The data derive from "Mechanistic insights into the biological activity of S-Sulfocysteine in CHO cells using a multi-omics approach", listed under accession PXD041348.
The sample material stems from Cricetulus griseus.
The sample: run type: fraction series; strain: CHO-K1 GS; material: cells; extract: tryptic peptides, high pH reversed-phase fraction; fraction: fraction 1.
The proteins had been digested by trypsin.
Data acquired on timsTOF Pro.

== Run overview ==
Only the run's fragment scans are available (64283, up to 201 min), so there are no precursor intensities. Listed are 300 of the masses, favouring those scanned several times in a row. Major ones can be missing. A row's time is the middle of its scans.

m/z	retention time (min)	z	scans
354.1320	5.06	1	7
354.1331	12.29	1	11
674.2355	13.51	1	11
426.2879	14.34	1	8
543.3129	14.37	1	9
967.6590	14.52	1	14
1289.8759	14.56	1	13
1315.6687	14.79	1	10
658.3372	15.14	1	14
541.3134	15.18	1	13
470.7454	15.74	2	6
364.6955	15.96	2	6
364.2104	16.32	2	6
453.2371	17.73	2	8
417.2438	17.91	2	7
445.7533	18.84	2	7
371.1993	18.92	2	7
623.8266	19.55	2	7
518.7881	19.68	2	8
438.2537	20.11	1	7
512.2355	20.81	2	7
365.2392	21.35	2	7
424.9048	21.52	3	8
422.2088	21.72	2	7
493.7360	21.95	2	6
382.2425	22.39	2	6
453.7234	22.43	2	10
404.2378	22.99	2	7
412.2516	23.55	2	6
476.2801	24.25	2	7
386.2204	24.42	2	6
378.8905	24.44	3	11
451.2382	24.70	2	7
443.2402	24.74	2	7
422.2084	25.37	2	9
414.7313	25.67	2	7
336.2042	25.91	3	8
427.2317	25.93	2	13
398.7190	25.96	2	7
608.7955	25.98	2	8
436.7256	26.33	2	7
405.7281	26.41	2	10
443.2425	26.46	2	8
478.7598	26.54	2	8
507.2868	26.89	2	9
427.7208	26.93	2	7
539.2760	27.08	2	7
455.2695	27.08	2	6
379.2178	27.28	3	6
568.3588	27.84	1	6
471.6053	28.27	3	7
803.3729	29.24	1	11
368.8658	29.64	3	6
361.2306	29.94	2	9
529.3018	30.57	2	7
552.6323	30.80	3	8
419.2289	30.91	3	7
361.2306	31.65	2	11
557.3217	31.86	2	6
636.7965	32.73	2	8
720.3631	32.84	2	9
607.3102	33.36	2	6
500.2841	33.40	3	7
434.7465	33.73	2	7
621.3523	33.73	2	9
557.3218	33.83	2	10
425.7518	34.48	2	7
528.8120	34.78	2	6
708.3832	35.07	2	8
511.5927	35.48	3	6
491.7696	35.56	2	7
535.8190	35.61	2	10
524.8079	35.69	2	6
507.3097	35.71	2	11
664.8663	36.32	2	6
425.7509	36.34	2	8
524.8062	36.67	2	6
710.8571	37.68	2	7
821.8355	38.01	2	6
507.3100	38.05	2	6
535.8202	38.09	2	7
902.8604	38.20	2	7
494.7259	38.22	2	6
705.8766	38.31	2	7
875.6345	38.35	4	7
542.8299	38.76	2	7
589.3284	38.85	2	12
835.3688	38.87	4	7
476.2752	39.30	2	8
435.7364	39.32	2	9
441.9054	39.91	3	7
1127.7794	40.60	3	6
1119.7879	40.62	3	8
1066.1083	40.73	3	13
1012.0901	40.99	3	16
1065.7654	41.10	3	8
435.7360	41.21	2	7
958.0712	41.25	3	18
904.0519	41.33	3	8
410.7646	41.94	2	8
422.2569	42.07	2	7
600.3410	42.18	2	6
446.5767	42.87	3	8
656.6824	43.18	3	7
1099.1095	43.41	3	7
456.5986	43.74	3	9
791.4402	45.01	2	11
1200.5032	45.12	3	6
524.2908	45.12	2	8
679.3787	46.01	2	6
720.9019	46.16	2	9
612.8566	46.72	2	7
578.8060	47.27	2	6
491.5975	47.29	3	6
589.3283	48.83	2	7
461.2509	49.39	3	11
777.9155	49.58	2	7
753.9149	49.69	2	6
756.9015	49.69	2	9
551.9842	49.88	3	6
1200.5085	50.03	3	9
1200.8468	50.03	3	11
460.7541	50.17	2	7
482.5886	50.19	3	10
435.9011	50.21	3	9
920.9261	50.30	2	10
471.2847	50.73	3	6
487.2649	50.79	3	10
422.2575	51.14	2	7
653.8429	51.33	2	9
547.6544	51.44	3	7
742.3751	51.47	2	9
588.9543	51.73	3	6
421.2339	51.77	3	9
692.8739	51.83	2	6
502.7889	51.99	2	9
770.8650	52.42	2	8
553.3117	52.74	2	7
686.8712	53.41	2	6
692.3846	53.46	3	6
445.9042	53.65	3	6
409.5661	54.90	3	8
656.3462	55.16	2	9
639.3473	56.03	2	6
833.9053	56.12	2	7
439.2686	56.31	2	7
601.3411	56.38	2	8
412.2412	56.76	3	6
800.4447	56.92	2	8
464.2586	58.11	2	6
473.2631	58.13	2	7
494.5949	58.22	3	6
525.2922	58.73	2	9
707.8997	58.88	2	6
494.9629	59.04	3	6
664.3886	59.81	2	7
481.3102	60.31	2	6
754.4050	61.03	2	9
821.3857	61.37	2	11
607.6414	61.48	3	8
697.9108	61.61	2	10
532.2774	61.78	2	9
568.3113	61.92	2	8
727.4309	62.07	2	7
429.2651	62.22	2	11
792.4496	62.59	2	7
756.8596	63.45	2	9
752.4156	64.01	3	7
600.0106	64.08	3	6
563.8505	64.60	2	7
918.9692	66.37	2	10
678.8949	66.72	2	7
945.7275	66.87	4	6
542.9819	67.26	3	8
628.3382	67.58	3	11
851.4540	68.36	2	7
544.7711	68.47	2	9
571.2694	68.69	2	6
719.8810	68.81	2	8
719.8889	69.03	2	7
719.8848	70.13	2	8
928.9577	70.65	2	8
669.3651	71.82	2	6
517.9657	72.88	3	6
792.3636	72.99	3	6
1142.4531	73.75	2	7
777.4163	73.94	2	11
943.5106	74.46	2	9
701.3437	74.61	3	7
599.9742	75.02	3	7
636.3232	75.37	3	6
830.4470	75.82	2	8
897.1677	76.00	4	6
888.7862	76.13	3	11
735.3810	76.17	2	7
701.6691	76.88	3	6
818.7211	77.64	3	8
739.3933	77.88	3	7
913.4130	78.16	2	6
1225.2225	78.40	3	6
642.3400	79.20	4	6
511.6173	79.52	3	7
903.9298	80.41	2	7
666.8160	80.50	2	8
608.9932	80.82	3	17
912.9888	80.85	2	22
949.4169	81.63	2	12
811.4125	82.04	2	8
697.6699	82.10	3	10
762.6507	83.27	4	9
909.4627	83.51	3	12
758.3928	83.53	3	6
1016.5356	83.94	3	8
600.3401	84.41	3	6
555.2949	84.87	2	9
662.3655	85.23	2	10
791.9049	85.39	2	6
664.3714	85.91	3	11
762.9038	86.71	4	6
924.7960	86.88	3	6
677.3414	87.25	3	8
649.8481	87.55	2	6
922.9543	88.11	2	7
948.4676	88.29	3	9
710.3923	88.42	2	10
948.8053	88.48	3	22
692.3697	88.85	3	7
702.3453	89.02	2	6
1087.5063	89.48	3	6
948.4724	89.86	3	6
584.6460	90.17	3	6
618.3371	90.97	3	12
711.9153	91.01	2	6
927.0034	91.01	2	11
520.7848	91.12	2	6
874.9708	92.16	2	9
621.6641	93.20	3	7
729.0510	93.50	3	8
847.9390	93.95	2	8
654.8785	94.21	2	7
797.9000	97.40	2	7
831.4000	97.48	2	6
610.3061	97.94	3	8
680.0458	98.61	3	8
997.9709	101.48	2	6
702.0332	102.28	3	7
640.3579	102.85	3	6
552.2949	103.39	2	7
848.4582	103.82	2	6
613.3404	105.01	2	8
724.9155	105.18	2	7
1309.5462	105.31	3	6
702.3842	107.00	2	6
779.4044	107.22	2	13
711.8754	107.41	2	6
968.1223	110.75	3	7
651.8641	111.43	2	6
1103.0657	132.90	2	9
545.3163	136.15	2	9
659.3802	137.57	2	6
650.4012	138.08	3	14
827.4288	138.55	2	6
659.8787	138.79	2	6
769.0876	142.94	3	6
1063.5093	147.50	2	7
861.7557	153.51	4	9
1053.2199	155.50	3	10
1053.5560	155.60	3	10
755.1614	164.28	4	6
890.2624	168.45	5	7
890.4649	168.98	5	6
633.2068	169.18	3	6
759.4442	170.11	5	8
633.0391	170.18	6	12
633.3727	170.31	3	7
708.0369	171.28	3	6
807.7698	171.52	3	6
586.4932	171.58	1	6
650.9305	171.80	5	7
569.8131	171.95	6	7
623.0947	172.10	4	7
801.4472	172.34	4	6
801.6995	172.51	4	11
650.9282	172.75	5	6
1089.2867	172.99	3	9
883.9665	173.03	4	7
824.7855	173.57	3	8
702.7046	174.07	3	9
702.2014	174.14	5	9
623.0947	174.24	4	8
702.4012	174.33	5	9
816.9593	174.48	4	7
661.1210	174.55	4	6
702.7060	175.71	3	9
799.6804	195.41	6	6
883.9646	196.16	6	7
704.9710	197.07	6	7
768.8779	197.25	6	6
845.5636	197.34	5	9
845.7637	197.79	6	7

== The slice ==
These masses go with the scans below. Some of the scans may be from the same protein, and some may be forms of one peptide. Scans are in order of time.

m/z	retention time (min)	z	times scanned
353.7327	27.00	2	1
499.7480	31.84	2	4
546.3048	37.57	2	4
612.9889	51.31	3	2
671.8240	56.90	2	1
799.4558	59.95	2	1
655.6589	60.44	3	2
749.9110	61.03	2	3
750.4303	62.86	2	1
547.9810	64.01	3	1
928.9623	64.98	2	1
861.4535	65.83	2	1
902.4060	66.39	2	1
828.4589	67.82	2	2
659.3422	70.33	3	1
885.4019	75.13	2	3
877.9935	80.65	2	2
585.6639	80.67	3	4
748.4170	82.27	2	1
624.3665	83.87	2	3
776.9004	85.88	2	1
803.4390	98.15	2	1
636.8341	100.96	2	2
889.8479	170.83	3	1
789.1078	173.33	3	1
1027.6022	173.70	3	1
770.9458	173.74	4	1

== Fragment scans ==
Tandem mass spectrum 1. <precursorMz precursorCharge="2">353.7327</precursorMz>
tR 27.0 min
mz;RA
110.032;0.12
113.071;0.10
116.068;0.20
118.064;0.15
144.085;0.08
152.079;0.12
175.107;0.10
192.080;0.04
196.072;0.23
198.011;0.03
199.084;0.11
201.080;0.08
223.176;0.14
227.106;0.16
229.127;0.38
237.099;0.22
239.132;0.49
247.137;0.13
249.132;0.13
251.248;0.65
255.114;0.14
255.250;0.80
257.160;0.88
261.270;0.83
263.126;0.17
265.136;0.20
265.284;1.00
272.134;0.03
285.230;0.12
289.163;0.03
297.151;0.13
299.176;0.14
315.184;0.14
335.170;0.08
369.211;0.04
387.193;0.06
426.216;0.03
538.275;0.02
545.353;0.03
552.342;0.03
Peaks accounted for: none
Proposed sequence: unassigned

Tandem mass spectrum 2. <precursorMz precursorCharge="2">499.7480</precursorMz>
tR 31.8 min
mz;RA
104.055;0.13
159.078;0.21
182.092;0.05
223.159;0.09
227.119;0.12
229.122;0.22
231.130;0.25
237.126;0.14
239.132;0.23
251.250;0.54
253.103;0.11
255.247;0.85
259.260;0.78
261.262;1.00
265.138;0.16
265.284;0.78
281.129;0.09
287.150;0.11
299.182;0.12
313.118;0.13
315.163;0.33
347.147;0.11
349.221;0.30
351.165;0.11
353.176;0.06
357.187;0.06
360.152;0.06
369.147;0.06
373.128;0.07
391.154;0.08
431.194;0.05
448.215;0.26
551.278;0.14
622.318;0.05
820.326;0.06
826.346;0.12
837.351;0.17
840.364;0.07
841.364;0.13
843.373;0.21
Peaks accounted for: none
Proposed sequence: no confident match

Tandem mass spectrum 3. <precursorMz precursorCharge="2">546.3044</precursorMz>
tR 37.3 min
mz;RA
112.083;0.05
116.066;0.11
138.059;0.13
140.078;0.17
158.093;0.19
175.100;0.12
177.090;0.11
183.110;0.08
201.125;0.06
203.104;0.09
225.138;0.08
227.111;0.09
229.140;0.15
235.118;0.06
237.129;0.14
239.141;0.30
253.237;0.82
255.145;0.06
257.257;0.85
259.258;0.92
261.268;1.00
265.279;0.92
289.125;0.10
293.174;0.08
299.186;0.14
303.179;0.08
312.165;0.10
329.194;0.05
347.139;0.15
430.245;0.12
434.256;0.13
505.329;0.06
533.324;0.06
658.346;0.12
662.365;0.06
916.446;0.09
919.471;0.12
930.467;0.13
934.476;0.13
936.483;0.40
Peaks accounted for: 329.194 is y3 +GPR, 430.245 is y4 +T, 658.346 is y6 +VE, 434.256 is b1 +[TMTpro]-E, 533.324 is b2 +V, 662.365 is b3 +E, 158.093 is y1-NH3, 255.145 is y2-NH3, 312.165 is y3-NH3, 505.329 is a2
Proposed sequence: [TMTpro]-EVETGPR (90%)

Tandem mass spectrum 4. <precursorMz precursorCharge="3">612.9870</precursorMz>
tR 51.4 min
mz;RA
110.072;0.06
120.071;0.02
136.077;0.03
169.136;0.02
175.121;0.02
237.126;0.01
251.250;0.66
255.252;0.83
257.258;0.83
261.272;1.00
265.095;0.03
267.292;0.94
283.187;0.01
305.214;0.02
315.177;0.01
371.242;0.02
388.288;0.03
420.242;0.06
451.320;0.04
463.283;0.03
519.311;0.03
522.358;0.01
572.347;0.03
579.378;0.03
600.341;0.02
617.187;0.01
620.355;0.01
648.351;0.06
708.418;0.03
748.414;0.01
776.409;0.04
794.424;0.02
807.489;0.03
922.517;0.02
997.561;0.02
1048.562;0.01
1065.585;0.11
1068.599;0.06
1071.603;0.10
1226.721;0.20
Peaks accounted for: 451.320 is y1 +K[TMTpro], 522.358 is y2 +A, 463.283 is b2 +[TMTpro]-AS, 600.341 is b3 +H, 794.424 is b5-H2O, 572.347 is a3, 110.072 is immonium H, 305.214 is intact tag
Proposed sequence: [TMTpro]-ASHPDC[Carbamidomethyl]EDVAK[TMTpro] (90%)

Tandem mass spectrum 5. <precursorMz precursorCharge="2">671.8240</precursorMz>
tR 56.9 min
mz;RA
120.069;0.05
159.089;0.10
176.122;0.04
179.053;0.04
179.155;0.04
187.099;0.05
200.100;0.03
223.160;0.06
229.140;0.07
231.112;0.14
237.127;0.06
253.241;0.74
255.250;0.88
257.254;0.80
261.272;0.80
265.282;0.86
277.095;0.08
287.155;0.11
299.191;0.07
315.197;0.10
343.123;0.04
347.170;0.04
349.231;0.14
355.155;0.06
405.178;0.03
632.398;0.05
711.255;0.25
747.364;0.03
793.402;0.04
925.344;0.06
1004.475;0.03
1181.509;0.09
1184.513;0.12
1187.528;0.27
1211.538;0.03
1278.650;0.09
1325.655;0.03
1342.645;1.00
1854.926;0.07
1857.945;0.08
Peaks accounted for: 711.255 is y5, 925.344 is y7 +VD, 632.398 is b3 +[TMTpro]-LVD, 1342.645 is prec
Proposed sequence: [TMTpro]-LVDC[Carbamidomethyl]C[Carbamidomethyl]SER (90%)

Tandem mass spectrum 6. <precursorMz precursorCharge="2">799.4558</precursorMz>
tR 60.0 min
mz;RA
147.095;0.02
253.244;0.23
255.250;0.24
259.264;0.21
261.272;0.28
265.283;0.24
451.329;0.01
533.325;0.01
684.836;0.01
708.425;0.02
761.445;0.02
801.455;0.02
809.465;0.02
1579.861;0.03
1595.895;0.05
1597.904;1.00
Peaks accounted for: 708.425 is y3 +EQK[TMTpro], 809.465 is y4 +T, 1597.904 is prec
Proposed sequence: [TMTpro]-IQENTEQK[TMTpro] (90%)

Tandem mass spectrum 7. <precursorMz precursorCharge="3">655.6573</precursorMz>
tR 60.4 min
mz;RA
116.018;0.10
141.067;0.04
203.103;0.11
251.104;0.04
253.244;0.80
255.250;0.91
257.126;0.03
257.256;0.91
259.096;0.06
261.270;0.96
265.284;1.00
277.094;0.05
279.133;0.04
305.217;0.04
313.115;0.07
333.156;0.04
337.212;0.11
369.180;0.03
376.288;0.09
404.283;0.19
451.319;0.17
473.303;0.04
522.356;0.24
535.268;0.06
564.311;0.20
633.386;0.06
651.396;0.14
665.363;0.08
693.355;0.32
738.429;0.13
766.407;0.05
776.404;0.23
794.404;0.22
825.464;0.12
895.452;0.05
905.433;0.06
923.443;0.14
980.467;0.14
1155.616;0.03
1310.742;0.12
Peaks accounted for: 451.319 is y1 +K[TMTpro], 522.356 is y2 +A, 651.396 is y3 +E, 738.429 is y4 +S, 825.464 is y5 +S, 404.283 is b1 +[TMTpro]-V, 564.311 is b2 +C[Carbamidomethyl], 693.355 is b3 +E, 794.404 is b4 +T, 923.443 is b5 +E, 980.467 is b6 +G, 633.386 is y3-H2O, 905.433 is b5-H2O, 376.288 is a1, 665.363 is a3, 766.407 is a4, 895.452 is a5
Proposed sequence: [TMTpro]-VC[Carbamidomethyl]ETEGC[Carbamidomethyl]SSEAK[TMTpro] (99%)

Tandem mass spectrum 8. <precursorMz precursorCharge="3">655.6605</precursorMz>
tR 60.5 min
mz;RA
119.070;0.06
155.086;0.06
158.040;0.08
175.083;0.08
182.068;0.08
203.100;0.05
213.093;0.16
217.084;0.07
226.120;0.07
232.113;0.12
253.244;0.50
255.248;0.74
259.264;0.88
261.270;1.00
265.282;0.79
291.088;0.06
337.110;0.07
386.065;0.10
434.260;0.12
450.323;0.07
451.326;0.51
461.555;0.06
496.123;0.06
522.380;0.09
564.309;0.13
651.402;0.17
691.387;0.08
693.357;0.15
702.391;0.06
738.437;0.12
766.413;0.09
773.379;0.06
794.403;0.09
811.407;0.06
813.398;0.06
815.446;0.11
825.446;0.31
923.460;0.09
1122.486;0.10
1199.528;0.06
Same precursor as scan 7 and at about the same time. Recurring here: scan 7's b2, b3, b4, b5, y1, y3 and y4.
Peaks accounted for: 451.326 is y1 +K[TMTpro], 651.402 is y3 +EA, 738.437 is y4 +S, 564.309 is b2 +[TMTpro]-VC[Carbamidomethyl], 693.357 is b3 +E, 794.403 is b4 +T, 923.460 is b5 +E, 1122.486 is b7-H2O, 766.413 is a4
Proposed sequence: [TMTpro]-VC[Carbamidomethyl]ETEGC[Carbamidomethyl]SSEAK[TMTpro] (90%)

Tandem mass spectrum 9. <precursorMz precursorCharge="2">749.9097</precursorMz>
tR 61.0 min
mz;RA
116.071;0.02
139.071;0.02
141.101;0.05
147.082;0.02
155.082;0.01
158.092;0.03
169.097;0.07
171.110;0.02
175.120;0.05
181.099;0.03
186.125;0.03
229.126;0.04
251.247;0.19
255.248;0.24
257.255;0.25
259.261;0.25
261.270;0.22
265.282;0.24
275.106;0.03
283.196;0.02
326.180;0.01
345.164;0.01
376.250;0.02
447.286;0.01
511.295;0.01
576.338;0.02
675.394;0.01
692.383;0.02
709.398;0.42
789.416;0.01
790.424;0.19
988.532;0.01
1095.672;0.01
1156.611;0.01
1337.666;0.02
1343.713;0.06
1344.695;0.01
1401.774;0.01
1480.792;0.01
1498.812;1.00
Peaks accounted for: 175.120 is y1 +R, 511.295 is y5, 709.398 is y7 +PT, 376.250 is b1 +[TMTpro]-A, 447.286 is b2 +A, 576.338 is b3 +E, 675.394 is b4 +V, 790.424 is b5 +D, 988.532 is b7 +PT, 1156.611 is b9 +PA, 158.092 is y1-NH3, 229.126 is y2-NH3, 326.180 is y3-NH3, 692.383 is y7-NH3, 1498.812 is prec
Proposed sequence: [TMTpro]-AAEVDPTPAPAR (99%)

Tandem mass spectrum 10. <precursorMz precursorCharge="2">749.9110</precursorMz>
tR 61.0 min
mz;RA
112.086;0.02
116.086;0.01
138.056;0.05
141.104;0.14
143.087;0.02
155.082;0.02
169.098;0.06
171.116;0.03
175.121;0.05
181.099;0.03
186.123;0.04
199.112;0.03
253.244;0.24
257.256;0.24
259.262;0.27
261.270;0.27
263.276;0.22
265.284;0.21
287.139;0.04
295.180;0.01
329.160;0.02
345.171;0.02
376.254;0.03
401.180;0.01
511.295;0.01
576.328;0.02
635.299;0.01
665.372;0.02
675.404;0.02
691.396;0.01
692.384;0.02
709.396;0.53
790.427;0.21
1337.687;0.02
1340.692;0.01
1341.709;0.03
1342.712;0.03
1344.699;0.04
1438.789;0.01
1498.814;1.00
The same precursor as scan 9 and at about the same time. Recurring here: scan 9's b1, b3, b4, b5, y1, y5 and y7.
Peaks accounted for: 175.121 is y1 +R, 511.295 is y5, 709.396 is y7 +PT, 376.254 is b1 +[TMTpro]-A, 576.328 is b3 +AE, 675.404 is b4 +V, 790.427 is b5 +D, 691.396 is y7-H2O, 692.384 is y7-NH3, 1498.814 is prec, 112.086 is immonium R-NH3
Proposed sequence: [TMTpro]-AAEVDPTPAPAR (99%)

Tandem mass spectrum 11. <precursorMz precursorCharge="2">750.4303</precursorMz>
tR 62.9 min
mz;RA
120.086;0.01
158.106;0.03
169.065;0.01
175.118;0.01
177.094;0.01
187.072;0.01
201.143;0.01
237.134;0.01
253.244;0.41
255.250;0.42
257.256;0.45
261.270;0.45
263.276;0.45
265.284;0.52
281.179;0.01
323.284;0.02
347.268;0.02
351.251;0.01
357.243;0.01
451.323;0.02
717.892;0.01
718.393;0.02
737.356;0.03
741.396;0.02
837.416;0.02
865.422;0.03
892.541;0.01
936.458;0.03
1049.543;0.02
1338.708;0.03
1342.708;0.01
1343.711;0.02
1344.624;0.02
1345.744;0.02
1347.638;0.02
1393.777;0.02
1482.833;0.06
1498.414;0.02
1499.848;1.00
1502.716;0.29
Peaks accounted for: 451.323 is y1 +K[TMTpro], 892.541 is y5, 737.356 is b4, 865.422 is b5 +Q, 936.458 is b6 +A, 1049.543 is b7 +L, 1499.848 is prec
Proposed sequence: [TMTpro]-SESEQALK[TMTpro] (70%) or something unlisted (30%)

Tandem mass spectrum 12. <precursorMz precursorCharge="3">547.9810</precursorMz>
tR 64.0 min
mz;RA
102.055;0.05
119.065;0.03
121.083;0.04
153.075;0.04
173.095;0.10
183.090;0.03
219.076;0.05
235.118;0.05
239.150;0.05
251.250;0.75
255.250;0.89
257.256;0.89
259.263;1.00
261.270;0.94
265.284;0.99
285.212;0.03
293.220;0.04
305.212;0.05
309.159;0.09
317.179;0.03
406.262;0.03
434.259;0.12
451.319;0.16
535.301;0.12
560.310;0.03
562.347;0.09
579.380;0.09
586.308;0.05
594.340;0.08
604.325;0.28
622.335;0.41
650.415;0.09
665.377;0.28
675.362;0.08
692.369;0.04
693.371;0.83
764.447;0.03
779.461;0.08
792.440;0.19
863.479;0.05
Peaks accounted for: 451.319 is y1 +K[TMTpro], 579.380 is y2 +Q, 650.415 is y3 +A, 779.461 is y4 +E, 434.259 is b1 +[TMTpro]-E, 535.301 is b2 +T, 622.335 is b3 +S, 693.371 is b4 +A, 792.440 is b5 +V, 863.479 is b6 +A, 562.347 is y2-NH3, 604.325 is b3-H2O, 675.362 is b4-H2O, 406.262 is a1, 594.340 is a3, 665.377 is a4, 764.447 is a5, 102.055 is immonium E, 305.212 is intact tag
Proposed sequence: [TMTpro]-ETSAVAEAQK[TMTpro] (99%)

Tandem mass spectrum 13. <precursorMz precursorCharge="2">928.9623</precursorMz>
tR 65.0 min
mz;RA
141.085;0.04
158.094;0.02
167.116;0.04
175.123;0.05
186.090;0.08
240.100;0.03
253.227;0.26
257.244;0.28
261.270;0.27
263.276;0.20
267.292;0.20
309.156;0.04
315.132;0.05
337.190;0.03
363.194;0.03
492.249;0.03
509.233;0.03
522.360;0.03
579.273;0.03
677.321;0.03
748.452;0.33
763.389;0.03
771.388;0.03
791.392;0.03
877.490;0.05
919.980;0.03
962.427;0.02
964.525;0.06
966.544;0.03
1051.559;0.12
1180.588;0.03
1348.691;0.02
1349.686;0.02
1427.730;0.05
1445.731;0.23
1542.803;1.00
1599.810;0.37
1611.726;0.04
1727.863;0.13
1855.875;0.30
Peaks accounted for: 522.360 is y2 +AK[TMTpro], 748.452 is y4 +PE, 877.490 is y5 +E, 964.525 is y6 +S, 1051.559 is y7 +S, 1180.588 is y8 +E, 1348.691 is y10 +PA, 1445.731 is y11 +P, 1542.803 is y12 +P, 1599.810 is y13 +G, 1727.863 is y14 +Q, 315.132 is b3 +[Acetyl]-SQG, 509.233 is b5 +PP, 677.321 is b7 +PA, 1427.730 is y11-H2O, 763.389 is y12-NH3^2, 791.392 is y13-H2O^2, 240.100 is b2-H2O, 962.427 is b10-H2O, 579.273 is internal PPPAES, 1349.686 is y10 iso1
Proposed sequence: [Acetyl]-SQGPPPAESSEPEAK[TMTpro] (99%)

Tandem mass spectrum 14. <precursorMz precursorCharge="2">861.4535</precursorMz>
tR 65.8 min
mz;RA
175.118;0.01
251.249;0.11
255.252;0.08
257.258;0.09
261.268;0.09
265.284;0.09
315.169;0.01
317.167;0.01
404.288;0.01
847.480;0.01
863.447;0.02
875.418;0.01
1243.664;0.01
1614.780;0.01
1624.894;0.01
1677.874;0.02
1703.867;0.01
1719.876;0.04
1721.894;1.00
Peaks accounted for: 175.118 is y1 +R, 875.418 is y8, 404.288 is b1 +[TMTpro]-V, 847.480 is b6, 1721.894 is prec
Proposed sequence: [TMTpro]-VSAAVDTPAQESSR (60%) or [TMTpro]-VTEGRENPRM[Oxidation]GR (5%) or something unlisted (35%)

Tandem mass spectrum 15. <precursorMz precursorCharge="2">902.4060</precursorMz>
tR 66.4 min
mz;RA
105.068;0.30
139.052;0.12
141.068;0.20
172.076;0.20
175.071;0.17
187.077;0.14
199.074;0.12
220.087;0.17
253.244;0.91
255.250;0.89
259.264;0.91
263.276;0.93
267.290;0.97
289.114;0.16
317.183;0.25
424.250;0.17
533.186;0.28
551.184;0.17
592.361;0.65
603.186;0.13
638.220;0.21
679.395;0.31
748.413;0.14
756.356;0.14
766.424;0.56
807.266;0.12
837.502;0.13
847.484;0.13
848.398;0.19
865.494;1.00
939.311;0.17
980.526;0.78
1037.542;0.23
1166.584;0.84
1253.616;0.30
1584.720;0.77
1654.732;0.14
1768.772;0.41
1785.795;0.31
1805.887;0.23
Peaks accounted for: 551.184 is y5, 638.220 is y6 +S, 939.311 is y9 +DGE, 592.361 is b3 +[TMTpro]-SSI, 679.395 is b4 +S, 766.424 is b5 +S, 865.494 is b6 +V, 980.526 is b7 +D, 1037.542 is b8 +G, 1166.584 is b9 +E, 1253.616 is b10 +S, 1584.720 is b13 +C[Carbamidomethyl]NG, 748.413 is b5-H2O, 847.484 is b6-H2O, 837.502 is a6, 175.071 is internal SS
Proposed sequence: [TMTpro]-SSISSVDGESC[Carbamidomethyl]NGSN (99%)

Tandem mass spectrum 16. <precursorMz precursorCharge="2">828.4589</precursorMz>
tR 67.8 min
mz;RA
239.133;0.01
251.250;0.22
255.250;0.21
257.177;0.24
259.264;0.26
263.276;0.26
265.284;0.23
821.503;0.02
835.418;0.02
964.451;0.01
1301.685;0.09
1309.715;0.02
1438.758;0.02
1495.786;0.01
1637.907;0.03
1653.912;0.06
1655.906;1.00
Peaks accounted for: 821.503 is y4, 835.418 is b5, 964.451 is b6 +E, 1655.906 is prec
Proposed sequence: [TMTpro]-QESADELQK[TMTpro] (70%) or something unlisted (30%)

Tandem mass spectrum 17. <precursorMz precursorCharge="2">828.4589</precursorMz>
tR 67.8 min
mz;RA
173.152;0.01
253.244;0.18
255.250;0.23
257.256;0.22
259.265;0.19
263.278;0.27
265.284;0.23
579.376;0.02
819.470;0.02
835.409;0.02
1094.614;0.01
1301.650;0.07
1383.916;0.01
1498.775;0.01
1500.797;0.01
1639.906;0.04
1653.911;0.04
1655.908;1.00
Peaks accounted for: 579.376 is y2 +QK[TMTpro], 1094.614 is y7, 835.409 is b5, 1655.908 is prec
Proposed sequence: [TMTpro]-QESADELQK[TMTpro] (75%) or something unlisted (25%)

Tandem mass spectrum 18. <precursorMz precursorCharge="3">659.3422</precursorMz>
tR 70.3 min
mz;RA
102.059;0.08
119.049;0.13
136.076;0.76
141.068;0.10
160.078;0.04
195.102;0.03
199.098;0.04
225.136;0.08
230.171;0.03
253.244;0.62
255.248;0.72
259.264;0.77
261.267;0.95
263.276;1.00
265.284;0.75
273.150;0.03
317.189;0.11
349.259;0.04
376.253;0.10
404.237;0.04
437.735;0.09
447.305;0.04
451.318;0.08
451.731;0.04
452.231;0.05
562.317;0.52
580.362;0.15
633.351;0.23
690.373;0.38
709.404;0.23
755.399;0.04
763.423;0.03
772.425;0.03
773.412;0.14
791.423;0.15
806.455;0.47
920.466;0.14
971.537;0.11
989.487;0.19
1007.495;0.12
Peaks accounted for: 451.318 is y1 +K[TMTpro], 580.362 is y2 +E, 709.404 is y3 +E, 806.455 is y4 +P, 376.253 is b1 +[TMTpro]-A, 562.317 is b3 +AD, 633.351 is b4 +A, 690.373 is b5 +G, 791.423 is b6 +T, 920.466 is b7 +E, 1007.495 is b8 +S, 773.412 is b6-H2O, 989.487 is b8-H2O, 763.423 is a6, 136.076 is immonium Y
Proposed sequence: [TMTpro]-AADAGTESYPEEK[TMTpro] (99%)

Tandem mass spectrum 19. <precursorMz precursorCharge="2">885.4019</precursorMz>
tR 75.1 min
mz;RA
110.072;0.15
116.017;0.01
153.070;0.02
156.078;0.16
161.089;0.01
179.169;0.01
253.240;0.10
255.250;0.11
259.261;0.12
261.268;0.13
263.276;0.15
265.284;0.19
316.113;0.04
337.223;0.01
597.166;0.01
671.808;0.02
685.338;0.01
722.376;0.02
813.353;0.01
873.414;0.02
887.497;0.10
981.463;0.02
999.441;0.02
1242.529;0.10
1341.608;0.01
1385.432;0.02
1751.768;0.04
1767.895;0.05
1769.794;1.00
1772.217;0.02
Peaks accounted for: 156.078 is y1 +H, 316.113 is y2 +C[Carbamidomethyl], 813.353 is b4, 999.441 is b6 +SV, 1242.529 is b8 +NE, 1341.608 is b9 +V, 981.463 is b6-H2O, 1769.794 is prec, 110.072 is immonium H
Proposed sequence: [TMTpro]-SC[Carbamidomethyl]C[Carbamidomethyl]TSVNEVIC[Carbamidomethyl]H (99%)

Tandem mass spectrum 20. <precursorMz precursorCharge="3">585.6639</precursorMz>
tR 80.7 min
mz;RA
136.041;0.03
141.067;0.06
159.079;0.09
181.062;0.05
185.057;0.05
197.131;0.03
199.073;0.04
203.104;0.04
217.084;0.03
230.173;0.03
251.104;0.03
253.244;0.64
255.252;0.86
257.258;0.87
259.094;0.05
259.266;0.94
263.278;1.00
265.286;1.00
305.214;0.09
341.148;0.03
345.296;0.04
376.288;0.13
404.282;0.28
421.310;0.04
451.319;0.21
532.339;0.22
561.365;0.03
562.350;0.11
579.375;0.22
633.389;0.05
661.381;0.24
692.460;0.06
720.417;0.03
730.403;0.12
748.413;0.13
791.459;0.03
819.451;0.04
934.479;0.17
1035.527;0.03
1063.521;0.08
Peaks accounted for: 451.319 is y1 +K[TMTpro], 579.375 is y2 +Q, 692.460 is y3 +L, 404.282 is b1 +[TMTpro]-V, 532.339 is b2 +Q, 661.381 is b3 +E, 748.413 is b4 +S, 819.451 is b5 +A, 934.479 is b6 +D, 1063.521 is b7 +E, 561.365 is y2-H2O, 562.350 is y2-NH3, 730.403 is b4-H2O, 376.288 is a1, 633.389 is a3, 720.417 is a4, 791.459 is a5, 1035.527 is a7, 305.214 is intact tag
Proposed sequence: [TMTpro]-VQESADELQK[TMTpro] (99%)

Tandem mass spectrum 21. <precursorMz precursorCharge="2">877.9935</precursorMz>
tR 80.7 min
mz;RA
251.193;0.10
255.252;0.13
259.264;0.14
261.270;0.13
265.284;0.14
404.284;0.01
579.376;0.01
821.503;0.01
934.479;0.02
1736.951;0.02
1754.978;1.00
The same neutral mass as scan 20, at another charge and at about the same time. The peaks in common include that scan's b1, b6 and y2.
Peaks accounted for: 579.376 is y2 +QK[TMTpro], 821.503 is y4 +EL, 404.284 is b1 +[TMTpro]-V, 934.479 is b6, 1754.978 is prec
Proposed sequence: [TMTpro]-VQESADELQK[TMTpro] (90%)

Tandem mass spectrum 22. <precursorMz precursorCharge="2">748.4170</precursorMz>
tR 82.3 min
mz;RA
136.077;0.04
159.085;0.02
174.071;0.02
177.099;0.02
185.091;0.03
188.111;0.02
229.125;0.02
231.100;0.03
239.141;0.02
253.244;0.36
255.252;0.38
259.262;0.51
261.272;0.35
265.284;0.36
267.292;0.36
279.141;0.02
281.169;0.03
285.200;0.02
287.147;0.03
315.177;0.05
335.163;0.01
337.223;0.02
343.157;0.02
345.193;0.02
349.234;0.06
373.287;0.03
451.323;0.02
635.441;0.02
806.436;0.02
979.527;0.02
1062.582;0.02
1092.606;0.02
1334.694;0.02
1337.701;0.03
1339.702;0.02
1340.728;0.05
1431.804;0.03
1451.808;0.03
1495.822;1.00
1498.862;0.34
Peaks accounted for: 1062.582 is y9, 979.527 is b6, 1092.606 is b7 +L, 1495.822 is prec
Proposed sequence: [TMTpro]-ETLTTELQTR (90%)

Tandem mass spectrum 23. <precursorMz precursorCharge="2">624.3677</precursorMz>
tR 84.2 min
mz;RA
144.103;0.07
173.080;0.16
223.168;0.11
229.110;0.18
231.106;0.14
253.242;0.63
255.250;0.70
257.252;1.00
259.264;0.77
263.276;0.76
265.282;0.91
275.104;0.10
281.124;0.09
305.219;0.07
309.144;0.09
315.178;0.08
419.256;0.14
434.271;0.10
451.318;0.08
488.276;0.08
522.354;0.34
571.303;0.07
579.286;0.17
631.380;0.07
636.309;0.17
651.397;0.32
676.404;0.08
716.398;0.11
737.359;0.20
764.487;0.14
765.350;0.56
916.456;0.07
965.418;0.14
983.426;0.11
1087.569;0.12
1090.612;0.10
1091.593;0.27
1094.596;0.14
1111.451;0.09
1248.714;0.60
Peaks accounted for: none
Proposed sequence: no confident match

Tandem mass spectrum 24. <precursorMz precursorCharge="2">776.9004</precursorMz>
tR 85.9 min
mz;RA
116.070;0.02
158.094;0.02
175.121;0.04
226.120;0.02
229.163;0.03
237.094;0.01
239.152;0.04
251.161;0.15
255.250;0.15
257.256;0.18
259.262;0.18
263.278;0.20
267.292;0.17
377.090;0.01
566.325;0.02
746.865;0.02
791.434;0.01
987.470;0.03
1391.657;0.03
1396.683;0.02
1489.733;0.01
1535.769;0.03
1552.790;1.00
Peaks accounted for: 175.121 is y1 +R, 987.470 is y8, 566.325 is b2 +[TMTpro]-NF, 791.434 is b4 +PQ, 158.094 is y1-NH3, 1552.790 is prec
Proposed sequence: [TMTpro]-NFPQLSEEER (90%)

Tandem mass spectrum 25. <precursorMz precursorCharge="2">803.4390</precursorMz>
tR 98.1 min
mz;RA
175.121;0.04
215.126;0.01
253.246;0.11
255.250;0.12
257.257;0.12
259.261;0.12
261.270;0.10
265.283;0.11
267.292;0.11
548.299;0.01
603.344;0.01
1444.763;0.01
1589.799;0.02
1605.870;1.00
Peaks accounted for: 175.121 is y1 +R, 603.344 is y5, 548.299 is b2 +[TMTpro]-QD, 1605.870 is prec
Proposed sequence: [TMTpro]-QDVIQDVEISR (90%)

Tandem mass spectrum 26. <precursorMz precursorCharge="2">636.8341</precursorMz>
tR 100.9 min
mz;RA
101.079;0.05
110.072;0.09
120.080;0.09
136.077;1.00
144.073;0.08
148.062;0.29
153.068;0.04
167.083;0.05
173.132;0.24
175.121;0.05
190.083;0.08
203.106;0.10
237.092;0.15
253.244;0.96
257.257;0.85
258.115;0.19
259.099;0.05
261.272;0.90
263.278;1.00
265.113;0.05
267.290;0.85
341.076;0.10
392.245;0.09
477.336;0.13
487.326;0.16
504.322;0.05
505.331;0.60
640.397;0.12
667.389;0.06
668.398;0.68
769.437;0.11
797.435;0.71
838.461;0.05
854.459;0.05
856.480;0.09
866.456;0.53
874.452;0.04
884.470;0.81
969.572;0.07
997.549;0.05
Peaks accounted for: 148.062 is y1 +E, 392.245 is b1 +[TMTpro]-S, 505.331 is b2 +L, 668.398 is b3 +Y, 797.435 is b4 +E, 884.470 is b5 +S, 997.549 is b6 +I, 487.326 is b2-H2O, 866.456 is b5-H2O, 477.336 is a2, 640.397 is a3, 769.437 is a4, 856.480 is a5, 136.077 is immonium Y
Proposed sequence: [TMTpro]-SLYESIQE (99%)

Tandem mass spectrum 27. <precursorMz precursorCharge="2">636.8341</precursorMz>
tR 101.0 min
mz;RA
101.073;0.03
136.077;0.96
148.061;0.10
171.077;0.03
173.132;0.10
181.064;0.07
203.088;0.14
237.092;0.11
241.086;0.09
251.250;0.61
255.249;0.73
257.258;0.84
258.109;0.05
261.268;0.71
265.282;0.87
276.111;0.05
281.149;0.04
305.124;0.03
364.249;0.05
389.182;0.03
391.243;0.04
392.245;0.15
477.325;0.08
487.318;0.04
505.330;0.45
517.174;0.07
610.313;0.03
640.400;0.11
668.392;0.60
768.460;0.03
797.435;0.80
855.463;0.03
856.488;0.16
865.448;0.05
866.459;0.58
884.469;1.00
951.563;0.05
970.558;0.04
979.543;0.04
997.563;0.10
The same precursor as scan 26 and at about the same time. Shared peaks include scan 26's b1, b2, b3, b4, b5 and y1.
Peaks accounted for: 148.061 is y1 +E, 392.245 is b1 +[TMTpro]-S, 505.330 is b2 +L, 668.392 is b3 +Y, 797.435 is b4 +E, 884.469 is b5 +S, 258.109 is y2-H2O, 487.318 is b2-H2O, 866.459 is b5-H2O, 979.543 is b6-H2O, 364.249 is a1, 640.400 is a3, 136.077 is immonium Y
Proposed sequence: [TMTpro]-SLYESIQE (99%)

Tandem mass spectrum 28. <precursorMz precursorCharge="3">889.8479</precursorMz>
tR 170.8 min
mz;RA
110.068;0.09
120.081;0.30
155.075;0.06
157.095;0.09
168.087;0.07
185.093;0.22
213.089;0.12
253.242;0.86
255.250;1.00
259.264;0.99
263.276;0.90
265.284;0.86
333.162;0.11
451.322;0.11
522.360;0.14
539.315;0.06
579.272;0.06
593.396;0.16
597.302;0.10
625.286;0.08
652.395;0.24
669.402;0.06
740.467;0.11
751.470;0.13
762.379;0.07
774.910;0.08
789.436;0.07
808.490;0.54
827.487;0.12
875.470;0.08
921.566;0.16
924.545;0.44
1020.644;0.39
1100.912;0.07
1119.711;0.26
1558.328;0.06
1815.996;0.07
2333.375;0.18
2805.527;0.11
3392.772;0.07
Peaks accounted for: 451.322 is y1 +K[TMTpro], 522.360 is y2 +A, 593.396 is y3 +A, 740.467 is y4 +F, 827.487 is y5 +S, 924.545 is y6 +P, 774.910 is y12^2, 539.315 is b2 +[TMTpro]-SF, 652.395 is b3 +L, 751.470 is b4 +V, 808.490 is b5 +G, 921.566 is b6 +I, 1020.644 is b7 +V, 1119.711 is b8 +V, 625.286 is internal PDPDSL, 120.081 is immonium F
Proposed sequence: [TMTpro]-SFLVGIVVPDPDSLPSFAAK[TMTpro] (99%)

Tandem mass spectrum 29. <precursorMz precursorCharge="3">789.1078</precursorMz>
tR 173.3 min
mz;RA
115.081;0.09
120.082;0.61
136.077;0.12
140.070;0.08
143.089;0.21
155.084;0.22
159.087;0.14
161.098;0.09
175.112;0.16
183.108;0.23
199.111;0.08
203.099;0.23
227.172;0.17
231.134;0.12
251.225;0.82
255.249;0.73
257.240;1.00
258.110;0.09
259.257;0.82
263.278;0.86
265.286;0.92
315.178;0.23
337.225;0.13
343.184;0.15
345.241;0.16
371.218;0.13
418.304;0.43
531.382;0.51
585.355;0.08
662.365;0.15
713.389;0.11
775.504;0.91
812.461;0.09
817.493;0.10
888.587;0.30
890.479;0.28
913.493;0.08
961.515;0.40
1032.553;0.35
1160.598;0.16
Peaks accounted for: 662.365 is y6, 890.479 is y8 +DI, 961.515 is y9 +A, 1032.553 is y10 +A, 531.382 is b2 +[TMTpro]-IL, 775.504 is b4 +PF, 888.587 is b5 +L, 258.110 is internal AAD, 120.082 is immonium F
Proposed sequence: [TMTpro]-ILPFLSTEQAADILMATAR (99%)

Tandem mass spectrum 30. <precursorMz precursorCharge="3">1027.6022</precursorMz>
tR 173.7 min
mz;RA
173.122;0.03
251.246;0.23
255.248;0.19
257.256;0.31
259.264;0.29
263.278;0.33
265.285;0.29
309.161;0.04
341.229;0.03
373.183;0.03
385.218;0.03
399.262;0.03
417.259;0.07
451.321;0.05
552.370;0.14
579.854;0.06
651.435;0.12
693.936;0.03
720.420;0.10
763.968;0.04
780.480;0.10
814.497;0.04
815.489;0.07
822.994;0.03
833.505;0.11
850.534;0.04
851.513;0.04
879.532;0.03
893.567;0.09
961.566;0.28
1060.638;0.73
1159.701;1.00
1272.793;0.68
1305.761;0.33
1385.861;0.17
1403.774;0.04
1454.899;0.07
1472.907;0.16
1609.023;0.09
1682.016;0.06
Peaks accounted for: 451.321 is y1 +K[TMTpro], 552.370 is y2 +T, 651.435 is y3 +V, 780.480 is y4 +E, 893.567 is y5 +L, 1305.761 is y9, 720.420 is b4, 833.505 is b5 +I, 961.566 is b6 +Q, 1060.638 is b7 +V, 1159.701 is b8 +V, 1272.793 is b9 +L, 1385.861 is b10 +L, 1472.907 is b11 +S, 815.489 is b5-H2O, 1454.899 is b11-H2O
Proposed sequence: [TMTpro]-LNTSIQVVLLSATMPTDVLEVTK[TMTpro] (99%)

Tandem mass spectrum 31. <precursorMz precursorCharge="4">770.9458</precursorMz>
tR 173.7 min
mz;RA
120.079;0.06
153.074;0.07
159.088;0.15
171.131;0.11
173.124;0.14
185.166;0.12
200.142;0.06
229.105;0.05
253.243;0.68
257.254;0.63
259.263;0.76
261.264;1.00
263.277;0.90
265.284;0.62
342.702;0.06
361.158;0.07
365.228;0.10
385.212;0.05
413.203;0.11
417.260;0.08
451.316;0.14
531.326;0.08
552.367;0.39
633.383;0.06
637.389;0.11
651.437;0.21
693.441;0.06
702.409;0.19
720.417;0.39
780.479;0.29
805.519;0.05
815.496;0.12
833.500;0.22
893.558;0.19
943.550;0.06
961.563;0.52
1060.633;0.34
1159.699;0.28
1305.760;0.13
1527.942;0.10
The same neutral mass as scan 30, in a different charge state and at about the same time. The peaks in common include that scan's b7, b8, y1, y2, y3, y4, y5 and y9.
Peaks accounted for: 451.316 is y1 +K[TMTpro], 552.367 is y2 +T, 651.437 is y3 +V, 780.479 is y4 +E, 893.558 is y5 +L, 1305.760 is y9, 633.383 is b3 +[TMTpro]-LNT, 720.417 is b4 +S, 833.500 is b5 +I, 961.563 is b6 +Q, 1060.633 is b7 +V, 1159.699 is b8 +V, 702.409 is b4-H2O, 815.496 is b5-H2O, 943.550 is b6-H2O, 413.203 is internal PTDV
Proposed sequence: [TMTpro]-LNTSIQVVLLSATMPTDVLEVTK[TMTpro] (99%)

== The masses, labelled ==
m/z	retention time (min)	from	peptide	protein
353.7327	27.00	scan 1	unlabelled	-
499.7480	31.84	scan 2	unlabelled	-
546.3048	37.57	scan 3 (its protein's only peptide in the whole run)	[TMTpro]-EVETGPR	Zmym4 (rests on one peptide)
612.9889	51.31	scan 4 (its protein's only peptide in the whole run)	[TMTpro]-ASHPDC[Carbamidomethyl]EDVAK[TMTpro]	Armc6 (rests on one peptide)
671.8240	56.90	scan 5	[TMTpro]-LVDC[Carbamidomethyl]C[Carbamidomethyl]SER	Madd
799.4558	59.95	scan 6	[TMTpro]-IQENTEQK[TMTpro]	Kinesin-like protein KIF11 (A0A9J7HDL4)
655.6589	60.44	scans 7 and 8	[TMTpro]-VC[Carbamidomethyl]ETEGC[Carbamidomethyl]SSEAK[TMTpro]	Metap1
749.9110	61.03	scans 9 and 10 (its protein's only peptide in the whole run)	[TMTpro]-AAEVDPTPAPAR	Atat1 (rests on one peptide)
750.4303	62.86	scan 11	[TMTpro]-SESEQALK[TMTpro] (uncertain)	Metap1, if the peptide is right
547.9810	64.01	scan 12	[TMTpro]-ETSAVAEAQK[TMTpro]	N-alpha-acetyltransferase 35, NatC auxiliary subunit (A0A061I6Y5)
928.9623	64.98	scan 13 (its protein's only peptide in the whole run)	[Acetyl]-SQGPPPAESSEPEAK[TMTpro]	Smg5 (rests on one peptide)
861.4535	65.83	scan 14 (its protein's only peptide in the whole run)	[TMTpro]-VSAAVDTPAQESSR (uncertain)	Micall2, if the peptide is right (rests on one peptide)
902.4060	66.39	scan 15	[TMTpro]-SSISSVDGESC[Carbamidomethyl]NGSN	Tbc1d23
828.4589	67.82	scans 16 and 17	[TMTpro]-QESADELQK[TMTpro] (uncertain)	Arf5, if the peptide is right
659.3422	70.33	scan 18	[TMTpro]-AADAGTESYPEEK[TMTpro]	Micu1
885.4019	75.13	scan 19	[TMTpro]-SC[Carbamidomethyl]C[Carbamidomethyl]TSVNEVIC[Carbamidomethyl]H	Metap1
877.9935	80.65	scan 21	[TMTpro]-VQESADELQK[TMTpro]	Arf5
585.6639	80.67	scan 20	[TMTpro]-VQESADELQK[TMTpro]	Arf5
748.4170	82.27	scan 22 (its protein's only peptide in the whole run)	[TMTpro]-ETLTTELQTR	Suz12 (rests on one peptide)
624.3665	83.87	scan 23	unlabelled	-
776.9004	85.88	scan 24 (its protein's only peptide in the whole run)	[TMTpro]-NFPQLSEEER	DENN domain-containing protein 5A (A0A061I771) (rests on one peptide)
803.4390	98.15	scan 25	[TMTpro]-QDVIQDVEISR	Madd
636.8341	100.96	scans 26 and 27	[TMTpro]-SLYESIQE	Acsl5
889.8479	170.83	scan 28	[TMTpro]-SFLVGIVVPDPDSLPSFAAK[TMTpro]	Acsl5
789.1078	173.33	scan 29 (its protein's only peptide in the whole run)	[TMTpro]-ILPFLSTEQAADILMATAR	Patl1 (rests on one peptide)
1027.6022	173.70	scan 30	[TMTpro]-LNTSIQVVLLSATMPTDVLEVTK[TMTpro]	a variant or close relative of RNA helicase (A0A8C2LSK1)
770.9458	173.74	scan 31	[TMTpro]-LNTSIQVVLLSATMPTDVLEVTK[TMTpro]	a variant or close relative of RNA helicase (A0A8C2LSK1)

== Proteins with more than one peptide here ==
- Scans 5 and 25: 2 peptides of MAP kinase-activating death domain protein (Madd, A0A9J7G7G9). These scans cover residues 198-205 and 994-1004 of its 1646 residues.
- Scans 7, 8 and 19: 2 peptides of Methionine aminopeptidase (Metap1, A0A8C2LI40). These scans cover residues 8-19 and 192-203 of its 386 residues. Scan 11 may belong here too.
- Scans 26, 27 and 28: 2 peptides of Long-chain-fatty-acid--CoA ligase (Acsl5, A0A8C2MK35). These scans cover residues 580-599 and 676-683 of its 683 residues.